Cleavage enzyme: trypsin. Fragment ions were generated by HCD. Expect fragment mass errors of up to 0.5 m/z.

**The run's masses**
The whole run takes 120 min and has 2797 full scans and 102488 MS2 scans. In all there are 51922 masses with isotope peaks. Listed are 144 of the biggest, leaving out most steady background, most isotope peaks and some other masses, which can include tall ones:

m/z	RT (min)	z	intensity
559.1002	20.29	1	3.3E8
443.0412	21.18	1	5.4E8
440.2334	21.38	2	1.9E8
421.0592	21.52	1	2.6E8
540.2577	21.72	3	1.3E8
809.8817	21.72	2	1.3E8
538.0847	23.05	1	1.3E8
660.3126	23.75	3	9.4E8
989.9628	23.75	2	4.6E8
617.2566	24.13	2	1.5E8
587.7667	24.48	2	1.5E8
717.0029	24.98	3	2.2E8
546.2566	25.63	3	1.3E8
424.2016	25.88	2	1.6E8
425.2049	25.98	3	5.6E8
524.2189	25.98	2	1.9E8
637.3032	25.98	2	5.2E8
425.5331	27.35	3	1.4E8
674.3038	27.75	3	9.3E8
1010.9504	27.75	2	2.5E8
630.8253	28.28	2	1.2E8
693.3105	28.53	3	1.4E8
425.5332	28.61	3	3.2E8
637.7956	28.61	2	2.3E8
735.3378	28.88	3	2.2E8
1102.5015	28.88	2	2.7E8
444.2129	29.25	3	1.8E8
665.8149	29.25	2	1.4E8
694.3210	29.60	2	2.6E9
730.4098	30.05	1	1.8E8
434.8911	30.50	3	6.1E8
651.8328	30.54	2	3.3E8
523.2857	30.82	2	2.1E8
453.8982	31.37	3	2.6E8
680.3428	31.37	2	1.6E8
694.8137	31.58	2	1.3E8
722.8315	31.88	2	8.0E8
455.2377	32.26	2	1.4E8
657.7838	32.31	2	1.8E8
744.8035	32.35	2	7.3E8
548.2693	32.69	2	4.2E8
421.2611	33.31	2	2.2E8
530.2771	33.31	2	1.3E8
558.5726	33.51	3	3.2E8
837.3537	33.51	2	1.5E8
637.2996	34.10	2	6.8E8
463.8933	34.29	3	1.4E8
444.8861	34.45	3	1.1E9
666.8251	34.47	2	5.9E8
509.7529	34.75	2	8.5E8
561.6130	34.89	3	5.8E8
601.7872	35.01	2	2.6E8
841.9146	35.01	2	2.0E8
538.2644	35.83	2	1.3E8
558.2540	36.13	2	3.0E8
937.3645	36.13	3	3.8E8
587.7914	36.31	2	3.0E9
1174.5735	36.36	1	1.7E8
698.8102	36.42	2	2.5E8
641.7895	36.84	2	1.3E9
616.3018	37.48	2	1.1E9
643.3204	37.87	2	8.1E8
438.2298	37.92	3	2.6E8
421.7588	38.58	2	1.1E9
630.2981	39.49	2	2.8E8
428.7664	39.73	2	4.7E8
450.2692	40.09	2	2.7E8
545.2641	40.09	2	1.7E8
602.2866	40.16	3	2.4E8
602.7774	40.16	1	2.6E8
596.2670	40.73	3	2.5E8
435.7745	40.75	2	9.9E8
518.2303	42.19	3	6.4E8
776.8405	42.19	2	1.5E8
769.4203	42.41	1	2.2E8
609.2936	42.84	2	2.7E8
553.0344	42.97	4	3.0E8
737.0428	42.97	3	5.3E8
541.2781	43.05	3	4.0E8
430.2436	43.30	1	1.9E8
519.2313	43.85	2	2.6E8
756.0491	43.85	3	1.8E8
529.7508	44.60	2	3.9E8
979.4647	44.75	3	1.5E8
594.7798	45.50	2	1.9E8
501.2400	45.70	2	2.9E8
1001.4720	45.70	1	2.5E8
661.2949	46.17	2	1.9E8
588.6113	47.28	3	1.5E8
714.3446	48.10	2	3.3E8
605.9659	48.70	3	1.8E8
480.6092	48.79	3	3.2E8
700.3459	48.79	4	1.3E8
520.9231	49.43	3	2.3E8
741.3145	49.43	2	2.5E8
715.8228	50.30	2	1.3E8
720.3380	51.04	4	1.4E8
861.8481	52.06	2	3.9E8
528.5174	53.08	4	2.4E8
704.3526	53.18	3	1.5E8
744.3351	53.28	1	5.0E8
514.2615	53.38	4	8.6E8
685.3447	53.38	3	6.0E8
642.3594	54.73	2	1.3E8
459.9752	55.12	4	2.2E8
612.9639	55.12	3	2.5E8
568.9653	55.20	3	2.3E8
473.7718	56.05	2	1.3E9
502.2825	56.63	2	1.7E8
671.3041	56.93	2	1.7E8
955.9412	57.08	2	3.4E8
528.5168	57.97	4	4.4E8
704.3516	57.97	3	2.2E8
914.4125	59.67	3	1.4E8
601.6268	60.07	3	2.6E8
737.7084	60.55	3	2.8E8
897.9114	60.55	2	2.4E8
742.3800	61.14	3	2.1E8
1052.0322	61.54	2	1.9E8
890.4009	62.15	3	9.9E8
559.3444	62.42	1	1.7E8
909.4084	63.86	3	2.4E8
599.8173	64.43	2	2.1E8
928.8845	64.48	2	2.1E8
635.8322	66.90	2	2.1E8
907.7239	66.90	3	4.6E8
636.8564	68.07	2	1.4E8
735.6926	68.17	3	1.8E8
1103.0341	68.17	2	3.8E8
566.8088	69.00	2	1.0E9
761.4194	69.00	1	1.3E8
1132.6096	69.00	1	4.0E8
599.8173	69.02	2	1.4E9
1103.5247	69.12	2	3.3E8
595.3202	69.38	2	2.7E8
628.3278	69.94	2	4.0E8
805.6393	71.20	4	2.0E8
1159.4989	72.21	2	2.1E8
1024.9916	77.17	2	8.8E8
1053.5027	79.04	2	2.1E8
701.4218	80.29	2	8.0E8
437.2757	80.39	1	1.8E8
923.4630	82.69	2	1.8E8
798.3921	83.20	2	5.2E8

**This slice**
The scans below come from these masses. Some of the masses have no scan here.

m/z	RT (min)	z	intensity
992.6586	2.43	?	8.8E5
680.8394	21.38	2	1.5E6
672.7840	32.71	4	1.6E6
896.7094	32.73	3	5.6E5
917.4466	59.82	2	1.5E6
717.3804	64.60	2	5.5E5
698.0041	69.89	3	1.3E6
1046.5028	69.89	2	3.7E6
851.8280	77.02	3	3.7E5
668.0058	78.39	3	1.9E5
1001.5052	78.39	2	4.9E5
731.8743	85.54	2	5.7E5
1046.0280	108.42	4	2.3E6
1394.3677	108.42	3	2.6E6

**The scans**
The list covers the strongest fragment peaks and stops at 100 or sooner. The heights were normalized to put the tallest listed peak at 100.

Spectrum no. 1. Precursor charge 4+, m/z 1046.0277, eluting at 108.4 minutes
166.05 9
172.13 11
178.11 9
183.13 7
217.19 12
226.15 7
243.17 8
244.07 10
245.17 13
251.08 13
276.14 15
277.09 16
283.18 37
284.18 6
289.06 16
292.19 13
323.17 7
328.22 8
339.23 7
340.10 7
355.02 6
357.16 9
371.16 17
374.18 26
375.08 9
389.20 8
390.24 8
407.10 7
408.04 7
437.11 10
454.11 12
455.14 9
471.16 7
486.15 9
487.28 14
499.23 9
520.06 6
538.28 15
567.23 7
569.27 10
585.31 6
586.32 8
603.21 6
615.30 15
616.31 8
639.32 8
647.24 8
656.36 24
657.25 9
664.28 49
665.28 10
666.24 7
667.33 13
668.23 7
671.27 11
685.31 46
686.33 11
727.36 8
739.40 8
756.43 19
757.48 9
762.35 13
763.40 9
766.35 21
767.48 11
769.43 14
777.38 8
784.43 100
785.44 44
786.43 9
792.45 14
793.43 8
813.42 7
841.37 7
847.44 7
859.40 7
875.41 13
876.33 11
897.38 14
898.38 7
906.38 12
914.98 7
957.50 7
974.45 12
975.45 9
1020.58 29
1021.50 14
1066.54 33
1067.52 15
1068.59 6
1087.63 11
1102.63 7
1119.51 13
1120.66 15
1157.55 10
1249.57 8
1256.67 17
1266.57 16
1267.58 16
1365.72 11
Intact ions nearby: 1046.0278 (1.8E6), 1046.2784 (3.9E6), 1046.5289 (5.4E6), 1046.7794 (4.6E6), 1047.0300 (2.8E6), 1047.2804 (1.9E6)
Interpretation: LHTDAFVPGQPFELQFLVLENEYQVFVNNKPIC[+57.0215]QF (99%)
What each peak is:
  784.43 b7
  664.28 y5
  685.31 b6
  785.44 b7 isotope
  1066.54 b10
  1020.58 y8 or b18^2+
  766.35 b7-H2O
  756.43 a7
  1266.57 y10
  277.09 y2-NH3
  1067.52 b10 isotope
  538.28 b5
  276.14 y2-H2O
  792.45 y6
  667.33 b6-H2O
  1119.51 y9
  251.08 b2
  906.38 y7
  454.11 y3
  686.33 b6 isotope
  1365.72 y11
  767.48 b7-H2O isotope
  665.28 y5 isotope
  166.05 y1
  1249.57 y10-NH3
  793.43 y6 isotope
  668.23 b6-H2O isotope
  567.23 y4
  1102.63 y9-NH3

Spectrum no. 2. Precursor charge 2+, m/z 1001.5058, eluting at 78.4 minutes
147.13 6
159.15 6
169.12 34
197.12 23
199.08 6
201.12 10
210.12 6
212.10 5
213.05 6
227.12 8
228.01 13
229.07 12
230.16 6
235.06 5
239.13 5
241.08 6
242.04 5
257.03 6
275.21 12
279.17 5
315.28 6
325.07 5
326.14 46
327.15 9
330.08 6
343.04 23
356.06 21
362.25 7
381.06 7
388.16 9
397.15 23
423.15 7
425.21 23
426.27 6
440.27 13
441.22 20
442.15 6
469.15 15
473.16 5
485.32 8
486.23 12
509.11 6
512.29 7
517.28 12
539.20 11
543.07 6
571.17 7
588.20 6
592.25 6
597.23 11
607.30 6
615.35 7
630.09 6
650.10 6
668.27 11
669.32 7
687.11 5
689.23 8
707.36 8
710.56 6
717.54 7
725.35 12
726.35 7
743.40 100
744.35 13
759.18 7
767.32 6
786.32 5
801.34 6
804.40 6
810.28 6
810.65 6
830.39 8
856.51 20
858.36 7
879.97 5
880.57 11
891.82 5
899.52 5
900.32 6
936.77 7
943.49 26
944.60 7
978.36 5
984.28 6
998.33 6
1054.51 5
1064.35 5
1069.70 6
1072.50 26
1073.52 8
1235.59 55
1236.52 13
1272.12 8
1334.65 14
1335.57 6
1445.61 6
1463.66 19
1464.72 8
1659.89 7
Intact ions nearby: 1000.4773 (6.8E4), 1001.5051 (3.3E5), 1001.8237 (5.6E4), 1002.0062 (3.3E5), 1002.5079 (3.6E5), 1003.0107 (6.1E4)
Interpretation: GGLDPVEVYESLPEELQK (99%)
What each peak is:
  743.40 y6
  1235.59 y10
  943.49 y8
  1072.50 y9
  343.04 b4
  856.51 y7
  1463.66 y12
  1334.65 y11
  440.27 b5
  228.01 b3
  744.35 y6 isotope
  1236.52 y10 isotope
  275.21 y2
  517.28 y4
  725.35 y6-H2O
  539.20 b6
  668.27 b7
  388.16 y3
  830.39 y14^2+
  1464.72 y12 isotope
  1073.52 y9 isotope
  1659.89 y14
  1335.57 y11 isotope
  210.12 b3-H2O
  767.32 b8
  147.13 y1
  1445.61 y12-H2O
  1054.51 y9-H2O
  325.07 b4-H2O

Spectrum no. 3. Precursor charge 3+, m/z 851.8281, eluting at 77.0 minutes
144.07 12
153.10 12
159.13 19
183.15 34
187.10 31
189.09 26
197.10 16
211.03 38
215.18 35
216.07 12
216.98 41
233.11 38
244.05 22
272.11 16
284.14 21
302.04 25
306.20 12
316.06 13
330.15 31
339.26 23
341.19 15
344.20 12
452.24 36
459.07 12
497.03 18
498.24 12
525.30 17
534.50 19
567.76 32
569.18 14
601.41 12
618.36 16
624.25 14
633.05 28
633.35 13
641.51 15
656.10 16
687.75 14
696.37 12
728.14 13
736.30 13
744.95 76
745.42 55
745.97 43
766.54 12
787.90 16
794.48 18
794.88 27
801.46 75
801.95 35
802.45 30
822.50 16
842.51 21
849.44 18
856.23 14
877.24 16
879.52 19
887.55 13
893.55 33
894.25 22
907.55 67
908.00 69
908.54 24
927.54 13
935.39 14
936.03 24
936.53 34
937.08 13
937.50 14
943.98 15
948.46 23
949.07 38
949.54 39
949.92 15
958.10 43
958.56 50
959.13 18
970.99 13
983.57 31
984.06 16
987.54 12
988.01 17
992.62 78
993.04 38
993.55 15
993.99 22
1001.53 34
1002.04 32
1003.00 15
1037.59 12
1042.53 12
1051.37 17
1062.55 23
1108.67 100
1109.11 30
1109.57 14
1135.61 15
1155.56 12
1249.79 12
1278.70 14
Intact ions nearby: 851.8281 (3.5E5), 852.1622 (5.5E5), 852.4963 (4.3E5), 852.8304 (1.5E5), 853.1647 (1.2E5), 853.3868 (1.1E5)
Interpretation: LPLQSVKMLVVRGD[+57.0215]IVLTSVDTL (20%); or LPLQSVKM[+57.0215]LVVRGDIVLTSVDTL (10%)
The doubt is over which residue is modified.
What each peak is for the leading candidate:
  958.56 y17^2+
  211.03 b2
  233.11 y2
  452.24 b4
  183.15 a2
  879.52 b8-H2O
  306.20 b3-H2O
  766.54 b7

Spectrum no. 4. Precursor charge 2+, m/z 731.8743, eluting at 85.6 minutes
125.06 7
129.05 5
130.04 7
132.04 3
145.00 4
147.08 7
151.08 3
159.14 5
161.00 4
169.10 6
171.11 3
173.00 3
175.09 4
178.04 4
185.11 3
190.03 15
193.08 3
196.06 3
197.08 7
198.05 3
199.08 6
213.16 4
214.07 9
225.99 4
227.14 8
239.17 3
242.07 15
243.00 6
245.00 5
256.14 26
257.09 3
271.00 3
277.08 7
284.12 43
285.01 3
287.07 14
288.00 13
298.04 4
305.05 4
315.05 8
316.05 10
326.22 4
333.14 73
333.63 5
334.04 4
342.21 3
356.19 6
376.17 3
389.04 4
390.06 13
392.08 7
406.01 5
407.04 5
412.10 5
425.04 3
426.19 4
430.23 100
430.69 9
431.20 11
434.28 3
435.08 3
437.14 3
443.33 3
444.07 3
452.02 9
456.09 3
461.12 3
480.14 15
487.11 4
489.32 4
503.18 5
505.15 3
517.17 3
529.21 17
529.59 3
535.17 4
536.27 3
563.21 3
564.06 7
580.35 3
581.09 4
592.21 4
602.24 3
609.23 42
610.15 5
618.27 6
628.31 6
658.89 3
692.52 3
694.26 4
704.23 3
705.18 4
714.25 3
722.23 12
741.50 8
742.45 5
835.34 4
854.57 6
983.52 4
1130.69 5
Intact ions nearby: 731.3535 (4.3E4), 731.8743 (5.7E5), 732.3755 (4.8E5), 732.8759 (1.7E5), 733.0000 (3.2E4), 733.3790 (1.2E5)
Interpretation: [+57.0215]-C[+57.0215]DFEILVVPWK (45%); or C[+57.0215]D[+57.0215]FEILVVPWK (25%)
The doubt is over which residue is modified.
What each peak is for the leading candidate:
  430.23 y3
  333.14 y2
  609.23 b4
  529.21 y4
  480.14 b3
  190.03 a1
  722.23 b5
  316.05 y2-NH3 or b2-NH3
  452.02 a3
  741.50 y6
  315.05 b2-H2O
  147.08 y1
  130.04 y1-NH3
  854.57 y7
  628.31 y5
  610.15 b4 isotope
  129.05 y1-H2O
  159.14 immonium W
  742.45 y6 isotope
  983.52 y8
  305.05 a2
  835.34 b6
  704.23 b5-H2O

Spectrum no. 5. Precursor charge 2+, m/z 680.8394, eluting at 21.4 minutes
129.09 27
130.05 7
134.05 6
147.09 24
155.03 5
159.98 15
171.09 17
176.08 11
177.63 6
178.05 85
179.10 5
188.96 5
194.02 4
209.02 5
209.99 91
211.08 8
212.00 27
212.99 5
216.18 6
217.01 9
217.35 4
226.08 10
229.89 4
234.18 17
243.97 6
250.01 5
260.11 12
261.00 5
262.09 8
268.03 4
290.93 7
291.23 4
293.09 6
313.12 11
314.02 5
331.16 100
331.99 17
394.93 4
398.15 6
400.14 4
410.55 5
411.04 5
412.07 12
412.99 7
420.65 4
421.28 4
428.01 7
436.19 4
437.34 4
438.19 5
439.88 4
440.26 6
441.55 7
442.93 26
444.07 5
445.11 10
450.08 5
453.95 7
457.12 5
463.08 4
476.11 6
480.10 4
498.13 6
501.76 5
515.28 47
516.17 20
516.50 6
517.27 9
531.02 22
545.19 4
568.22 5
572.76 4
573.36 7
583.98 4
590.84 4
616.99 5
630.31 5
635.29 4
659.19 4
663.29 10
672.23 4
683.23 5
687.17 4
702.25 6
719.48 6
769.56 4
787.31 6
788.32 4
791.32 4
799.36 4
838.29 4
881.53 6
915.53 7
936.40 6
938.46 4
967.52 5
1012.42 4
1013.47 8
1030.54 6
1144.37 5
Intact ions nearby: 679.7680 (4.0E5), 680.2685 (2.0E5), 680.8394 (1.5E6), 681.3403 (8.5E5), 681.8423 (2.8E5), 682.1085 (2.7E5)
Interpretation: TDDNKQNTLPSK (99%)
What each peak is:
  331.16 y3
  515.28 y9^2+
  129.09 y1-H2O
  147.09 y1
  234.18 y2
  313.12 y3-H2O
  217.01 b2
  1013.47 b9-NH3
  915.53 y8
  428.01 b4-H2O
  216.18 y2-H2O
  702.25 b6
  787.31 y7
  1030.54 b9
  188.96 a2
  799.36 b7-NH3

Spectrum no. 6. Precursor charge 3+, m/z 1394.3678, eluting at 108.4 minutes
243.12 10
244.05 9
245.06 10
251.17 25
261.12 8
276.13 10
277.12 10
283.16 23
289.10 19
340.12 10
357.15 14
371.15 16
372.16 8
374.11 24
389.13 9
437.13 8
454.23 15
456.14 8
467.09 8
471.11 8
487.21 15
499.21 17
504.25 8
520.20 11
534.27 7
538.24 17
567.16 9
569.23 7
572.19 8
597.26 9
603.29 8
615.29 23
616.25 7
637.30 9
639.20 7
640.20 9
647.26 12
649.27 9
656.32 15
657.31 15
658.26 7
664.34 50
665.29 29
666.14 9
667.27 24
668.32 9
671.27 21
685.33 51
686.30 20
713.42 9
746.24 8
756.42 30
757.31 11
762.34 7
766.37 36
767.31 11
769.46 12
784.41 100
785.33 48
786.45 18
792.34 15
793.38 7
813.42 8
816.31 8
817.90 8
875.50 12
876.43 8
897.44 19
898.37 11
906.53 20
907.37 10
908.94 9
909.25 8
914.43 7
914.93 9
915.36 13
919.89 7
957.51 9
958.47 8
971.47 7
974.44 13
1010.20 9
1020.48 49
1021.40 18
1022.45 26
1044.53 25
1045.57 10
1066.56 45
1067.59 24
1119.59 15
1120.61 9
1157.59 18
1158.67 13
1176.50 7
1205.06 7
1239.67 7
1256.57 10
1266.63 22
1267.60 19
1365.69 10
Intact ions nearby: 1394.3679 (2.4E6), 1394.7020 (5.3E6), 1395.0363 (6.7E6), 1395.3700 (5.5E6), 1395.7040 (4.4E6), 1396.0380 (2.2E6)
The same neutral mass as scan 1, at another charge and at about the same time. The peaks in common include scan 1's y3, y4, y5, y6, y7, y9, y10 and y11.
Interpretation: LHTDAFVPGQPFELQFLVLENEYQVFVNNKPIC[+57.0215]QF (99%)
What each peak is:
  784.41 b7
  685.33 b6
  664.34 y5
  1020.48 y8
  785.33 b7 isotope
  1066.56 b10
  766.37 b7-H2O
  756.42 a7
  251.17 b2
  1067.59 b10 isotope
  1266.63 y10
  906.53 y7
  686.30 b6 isotope
  1267.60 y10 isotope
  1021.40 y8 isotope
  538.24 b5
  454.23 y3
  1119.59 y9
  792.34 y6
  647.26 y5-NH3
  767.31 b7-H2O isotope
  277.12 y2-NH3
  1365.69 y11
  276.13 y2-H2O
  907.37 y7 isotope
  567.16 y4
  1120.61 y9 isotope
  437.13 y3-NH3
  971.47 b17^2+
  914.43 b16^2+
  534.27 b10^2+
  793.38 y6 isotope

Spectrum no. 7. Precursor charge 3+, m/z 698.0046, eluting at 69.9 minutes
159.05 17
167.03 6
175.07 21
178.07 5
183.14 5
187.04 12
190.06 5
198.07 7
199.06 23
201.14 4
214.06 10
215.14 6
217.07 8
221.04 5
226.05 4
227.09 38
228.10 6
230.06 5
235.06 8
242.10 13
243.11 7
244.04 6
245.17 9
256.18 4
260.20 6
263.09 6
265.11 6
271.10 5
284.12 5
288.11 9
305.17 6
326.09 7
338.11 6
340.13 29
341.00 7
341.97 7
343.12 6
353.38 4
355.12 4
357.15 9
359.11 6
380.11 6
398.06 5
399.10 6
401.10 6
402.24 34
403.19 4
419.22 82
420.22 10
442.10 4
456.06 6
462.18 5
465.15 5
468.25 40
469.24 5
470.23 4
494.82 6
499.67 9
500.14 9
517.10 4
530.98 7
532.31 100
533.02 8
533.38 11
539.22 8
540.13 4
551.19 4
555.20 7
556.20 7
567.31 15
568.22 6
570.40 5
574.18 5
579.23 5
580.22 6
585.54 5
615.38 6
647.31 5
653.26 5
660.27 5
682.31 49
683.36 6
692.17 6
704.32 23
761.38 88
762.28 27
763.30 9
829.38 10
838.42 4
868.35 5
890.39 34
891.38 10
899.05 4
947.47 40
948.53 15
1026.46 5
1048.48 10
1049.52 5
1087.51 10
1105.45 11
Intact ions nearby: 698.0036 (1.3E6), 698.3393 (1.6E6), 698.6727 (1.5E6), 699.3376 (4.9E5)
Interpretation: PELQVDFGTGTGEGGDIPFR (99%)
What each peak is:
  532.31 y4
  761.38 y7
  419.22 y3
  682.31 b6
  468.25 b4
  947.47 y9
  227.09 b2
  402.24 y3-NH3
  890.39 y8
  340.13 b3
  762.28 y7 isotope
  704.32 y6
  199.06 a2
  175.07 y1
  948.53 y9 isotope
  567.31 b5
  1105.45 y11
  1087.51 y11-H2O
  1048.48 y10
  420.22 y3 isotope
  829.38 b7
  891.38 y8 isotope
  683.36 b6 isotope
  568.22 b5 isotope
  305.17 y2-NH3
  1026.46 b10-H2O
  647.31 y5
  1049.52 y10 isotope
  469.24 b4 isotope
  403.19 y3-NH3 isotope

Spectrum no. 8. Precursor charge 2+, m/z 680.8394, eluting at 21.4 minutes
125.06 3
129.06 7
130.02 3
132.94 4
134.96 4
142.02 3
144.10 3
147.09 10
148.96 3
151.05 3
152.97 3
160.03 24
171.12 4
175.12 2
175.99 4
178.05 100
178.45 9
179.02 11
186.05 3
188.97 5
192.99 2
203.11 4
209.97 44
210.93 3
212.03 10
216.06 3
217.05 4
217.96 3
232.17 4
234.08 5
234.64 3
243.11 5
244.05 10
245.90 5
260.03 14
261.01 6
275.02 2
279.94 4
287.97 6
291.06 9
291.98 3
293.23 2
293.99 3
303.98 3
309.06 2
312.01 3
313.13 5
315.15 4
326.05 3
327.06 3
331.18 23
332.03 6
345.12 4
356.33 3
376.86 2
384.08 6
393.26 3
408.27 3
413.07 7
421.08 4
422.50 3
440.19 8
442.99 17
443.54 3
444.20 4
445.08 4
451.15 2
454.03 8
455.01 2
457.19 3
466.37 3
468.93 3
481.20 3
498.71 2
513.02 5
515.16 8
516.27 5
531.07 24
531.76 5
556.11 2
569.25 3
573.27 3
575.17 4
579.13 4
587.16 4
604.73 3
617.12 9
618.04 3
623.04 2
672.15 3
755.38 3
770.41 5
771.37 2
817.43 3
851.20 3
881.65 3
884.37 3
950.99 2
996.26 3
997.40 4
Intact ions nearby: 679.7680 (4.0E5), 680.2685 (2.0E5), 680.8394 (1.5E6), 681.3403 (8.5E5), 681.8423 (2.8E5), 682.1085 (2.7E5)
Same precursor as scan 5 and at about the same time. The peaks in common include that scan's y1, y2, y3 and y9^2+.
Interpretation: TDDNKQNTLPSK (80%)
What each peak is:
  331.18 y3
  147.09 y1
  515.16 y9^2+
  188.97 a2
  234.08 y2
  556.11 b5-H2O

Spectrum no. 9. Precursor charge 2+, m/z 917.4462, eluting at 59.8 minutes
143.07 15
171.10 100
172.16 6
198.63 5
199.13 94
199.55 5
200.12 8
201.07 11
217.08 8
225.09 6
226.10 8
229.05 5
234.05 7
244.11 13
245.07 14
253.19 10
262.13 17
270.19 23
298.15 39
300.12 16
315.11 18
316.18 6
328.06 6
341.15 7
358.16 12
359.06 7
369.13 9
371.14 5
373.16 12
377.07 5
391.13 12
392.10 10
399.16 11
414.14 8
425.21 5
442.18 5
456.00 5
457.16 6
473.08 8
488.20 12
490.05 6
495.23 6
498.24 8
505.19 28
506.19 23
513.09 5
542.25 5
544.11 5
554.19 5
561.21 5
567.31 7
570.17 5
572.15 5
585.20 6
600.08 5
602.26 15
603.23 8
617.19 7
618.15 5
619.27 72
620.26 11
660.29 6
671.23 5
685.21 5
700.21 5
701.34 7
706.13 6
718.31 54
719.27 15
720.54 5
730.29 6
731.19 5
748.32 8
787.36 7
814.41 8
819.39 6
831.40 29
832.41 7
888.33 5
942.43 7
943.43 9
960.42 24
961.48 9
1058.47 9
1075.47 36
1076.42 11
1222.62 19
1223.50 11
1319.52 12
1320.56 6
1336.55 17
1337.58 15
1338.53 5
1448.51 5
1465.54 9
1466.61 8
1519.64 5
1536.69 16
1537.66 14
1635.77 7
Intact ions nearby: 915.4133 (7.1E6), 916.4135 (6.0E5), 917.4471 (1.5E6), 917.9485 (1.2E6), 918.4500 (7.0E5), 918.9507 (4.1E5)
Interpretation: VVVAENFDEIVNNEDK (99%)
What each peak is:
  171.10 a2
  199.13 b2
  619.27 y5
  718.31 y6
  298.15 b3
  1075.47 y9
  831.40 y7
  505.19 y4
  960.42 y8
  270.19 a3
  1222.62 y10
  262.13 y2
  1336.55 y11
  1536.69 y13
  1337.58 y11 isotope
  719.27 y6 isotope
  602.26 y5-NH3
  245.07 y2-NH3
  1537.66 y13 isotope
  244.11 y2-H2O
  373.16 y3-H2O
  391.13 y3
  488.20 y4-NH3
  1319.52 y11-NH3
  1223.50 y10 isotope
  1076.42 y9 isotope
  620.26 y5 isotope
  1058.47 y9-NH3
  961.48 y8 isotope
  369.13 b4
  1465.54 y12
  943.43 y8-NH3
  498.24 b5
  814.41 y7-NH3
  1466.61 y12 isotope
  341.15 a4
  832.41 y7 isotope
  942.43 y8-H2O
  1635.77 y14
  701.34 y6-NH3
  1320.56 y11-NH3 isotope
  1519.64 y13-NH3
  700.21 y6-H2O
  1448.51 y12-NH3

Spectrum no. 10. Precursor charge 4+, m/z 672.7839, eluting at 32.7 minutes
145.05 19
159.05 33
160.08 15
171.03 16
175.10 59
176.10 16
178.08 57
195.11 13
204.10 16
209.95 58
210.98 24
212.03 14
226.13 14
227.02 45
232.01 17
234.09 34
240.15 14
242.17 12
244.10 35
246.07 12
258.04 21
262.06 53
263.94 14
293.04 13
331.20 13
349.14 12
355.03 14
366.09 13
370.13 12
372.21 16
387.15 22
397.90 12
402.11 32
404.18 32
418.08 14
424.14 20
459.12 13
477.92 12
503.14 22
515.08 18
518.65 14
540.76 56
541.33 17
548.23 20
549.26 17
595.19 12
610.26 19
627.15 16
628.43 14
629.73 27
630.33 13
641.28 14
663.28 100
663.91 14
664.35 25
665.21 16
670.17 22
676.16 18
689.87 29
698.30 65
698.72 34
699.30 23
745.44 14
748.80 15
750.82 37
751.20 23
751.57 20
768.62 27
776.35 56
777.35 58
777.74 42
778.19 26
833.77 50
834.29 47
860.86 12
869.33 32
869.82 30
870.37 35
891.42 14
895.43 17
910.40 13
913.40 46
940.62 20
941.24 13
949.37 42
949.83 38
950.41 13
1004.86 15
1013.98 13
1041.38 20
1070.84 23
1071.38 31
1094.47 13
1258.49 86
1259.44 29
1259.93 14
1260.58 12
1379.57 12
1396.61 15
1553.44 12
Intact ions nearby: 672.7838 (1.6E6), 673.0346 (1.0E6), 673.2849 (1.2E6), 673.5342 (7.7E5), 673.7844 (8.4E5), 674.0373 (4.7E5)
Interpretation: TC[+57.0215]SAQDQC[+57.0215]ALGTHGC[+57.0215]QHIC[+57.0215]VNDR (99%)
What each peak is:
  663.28 y5 or b6
  1258.49 y10
  698.30 y11^2+
  175.10 y1
  777.35 y13^2+
  776.35 y6
  262.06 b2
  833.77 y14^2+
  913.40 y7
  949.37 y16^2+
  244.10 b2-H2O
  234.09 a2
  869.33 y15^2+
  402.11 b4-H2O
  404.18 y3
  1071.38 y18^2+
  1259.44 y10 isotope
  629.73 y10^2+
  503.14 y4
  387.15 y3-NH3
  548.23 b5
  1041.38 y8
  676.16 y17^3+ or b18^3+
  895.43 y7-H2O
  748.80 y12^2+
  349.14 b3

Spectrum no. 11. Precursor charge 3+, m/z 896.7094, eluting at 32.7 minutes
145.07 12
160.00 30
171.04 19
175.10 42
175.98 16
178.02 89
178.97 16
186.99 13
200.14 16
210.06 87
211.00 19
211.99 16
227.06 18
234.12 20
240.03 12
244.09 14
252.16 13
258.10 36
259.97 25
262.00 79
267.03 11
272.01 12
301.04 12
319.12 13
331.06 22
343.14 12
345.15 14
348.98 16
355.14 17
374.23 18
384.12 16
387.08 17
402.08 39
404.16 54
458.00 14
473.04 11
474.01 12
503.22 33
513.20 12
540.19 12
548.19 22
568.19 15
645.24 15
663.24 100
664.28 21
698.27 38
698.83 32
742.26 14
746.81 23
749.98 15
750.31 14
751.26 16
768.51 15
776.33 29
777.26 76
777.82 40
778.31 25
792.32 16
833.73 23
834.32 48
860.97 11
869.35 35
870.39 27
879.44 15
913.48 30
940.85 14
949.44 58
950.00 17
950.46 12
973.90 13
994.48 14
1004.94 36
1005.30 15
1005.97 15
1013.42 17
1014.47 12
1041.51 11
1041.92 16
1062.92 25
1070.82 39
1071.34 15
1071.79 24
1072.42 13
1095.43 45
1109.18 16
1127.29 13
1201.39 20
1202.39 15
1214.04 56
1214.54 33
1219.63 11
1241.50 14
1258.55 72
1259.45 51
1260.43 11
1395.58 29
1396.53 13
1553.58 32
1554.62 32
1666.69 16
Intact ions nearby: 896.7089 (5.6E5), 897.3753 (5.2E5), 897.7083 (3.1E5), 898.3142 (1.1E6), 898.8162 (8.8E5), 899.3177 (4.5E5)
The same neutral mass as scan 10, at another charge and at about the same time. The peaks in common include scan 10's y6, y7, y8, y10, y11^2+, y13^2+, y15^2+ and y16^2+.
Interpretation: TC[+57.0215]SAQDQC[+57.0215]ALGTHGC[+57.0215]QHIC[+57.0215]VNDR (99%)
What each peak is:
  663.24 y5 or b6
  262.00 b2
  777.26 y13^2+
  1258.55 y10
  949.44 y16^2+
  1214.04 y21^2+
  404.16 y3
  1259.45 y10 isotope
  834.32 y14^2+
  175.10 y1
  402.08 b4-H2O
  1070.82 y18^2+
  698.27 y11^2+
  869.35 y15^2+
  503.22 y4
  1553.58 y13
  1554.62 y13 isotope
  913.48 y7
  776.33 y6
  1395.58 y11
  548.19 b5
  331.06 b3-H2O
  1201.39 y9
  234.12 a2
  1013.42 y17^2+ or b18^2+
  387.08 y3-NH3
  1666.69 y14
  348.98 b3
  1202.39 y9 isotope
  879.44 b16-H2O^2+
  1005.30 b9-NH3
  645.24 b6-H2O or y5-H2O
  1241.50 y10-NH3
  244.09 b2-H2O
  1396.53 y11 isotope
  252.16 y4^2+
  1041.51 y8

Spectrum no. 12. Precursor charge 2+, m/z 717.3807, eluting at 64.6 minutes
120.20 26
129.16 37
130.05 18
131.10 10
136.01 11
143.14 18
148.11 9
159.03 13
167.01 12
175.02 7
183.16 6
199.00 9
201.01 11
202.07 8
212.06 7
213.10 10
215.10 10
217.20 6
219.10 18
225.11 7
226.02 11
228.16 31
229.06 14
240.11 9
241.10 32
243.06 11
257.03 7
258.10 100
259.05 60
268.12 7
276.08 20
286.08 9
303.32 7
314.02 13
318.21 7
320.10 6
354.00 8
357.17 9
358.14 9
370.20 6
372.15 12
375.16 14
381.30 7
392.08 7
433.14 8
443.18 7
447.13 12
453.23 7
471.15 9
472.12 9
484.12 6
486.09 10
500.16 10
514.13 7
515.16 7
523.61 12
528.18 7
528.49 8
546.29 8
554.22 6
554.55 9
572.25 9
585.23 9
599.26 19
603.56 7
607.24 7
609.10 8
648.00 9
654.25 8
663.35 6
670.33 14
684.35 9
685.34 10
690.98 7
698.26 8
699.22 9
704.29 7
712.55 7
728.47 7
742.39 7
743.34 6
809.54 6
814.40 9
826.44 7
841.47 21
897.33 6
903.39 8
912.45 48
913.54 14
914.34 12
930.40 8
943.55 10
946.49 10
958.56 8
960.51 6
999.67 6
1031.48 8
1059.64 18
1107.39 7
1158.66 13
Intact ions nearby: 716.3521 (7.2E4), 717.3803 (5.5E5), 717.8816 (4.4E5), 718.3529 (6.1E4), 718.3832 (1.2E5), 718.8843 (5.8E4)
Interpretation: VKEEIIEAFVQE (99%)
What each peak is:
  258.10 y2-H2O
  912.45 b8
  228.16 b2
  120.20 immonium F
  841.47 b7
  276.08 y2
  599.26 b5
  1059.64 b9
  375.16 y3
  913.54 b8 isotope
  1158.66 b10
  357.17 b3
  148.11 y1
  930.40 y8-H2O
  704.29 y6-H2O
  712.55 b6

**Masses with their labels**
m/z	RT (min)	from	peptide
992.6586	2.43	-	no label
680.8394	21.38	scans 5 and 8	TDDNKQNTLPSK
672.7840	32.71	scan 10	TC[+57.0215]SAQDQC[+57.0215]ALGTHGC[+57.0215]QHIC[+57.0215]VNDR
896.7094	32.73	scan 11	TC[+57.0215]SAQDQC[+57.0215]ALGTHGC[+57.0215]QHIC[+57.0215]VNDR
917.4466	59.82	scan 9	VVVAENFDEIVNNEDK
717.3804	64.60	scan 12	VKEEIIEAFVQE
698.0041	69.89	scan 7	PELQVDFGTGTGEGGDIPFR
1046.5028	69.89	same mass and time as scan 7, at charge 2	PELQVDFGTGTGEGGDIPFR
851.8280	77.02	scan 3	LPLQSVKMLVVRGD[+57.0215]IVLTSVDTL (only a guess)
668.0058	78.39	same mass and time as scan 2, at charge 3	GGLDPVEVYESLPEELQK
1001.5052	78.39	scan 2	GGLDPVEVYESLPEELQK
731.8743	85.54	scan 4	[+57.0215]-C[+57.0215]DFEILVVPWK (only a guess)
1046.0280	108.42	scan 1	LHTDAFVPGQPFELQFLVLENEYQVFVNNKPIC[+57.0215]QF
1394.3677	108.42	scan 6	LHTDAFVPGQPFELQFLVLENEYQVFVNNKPIC[+57.0215]QF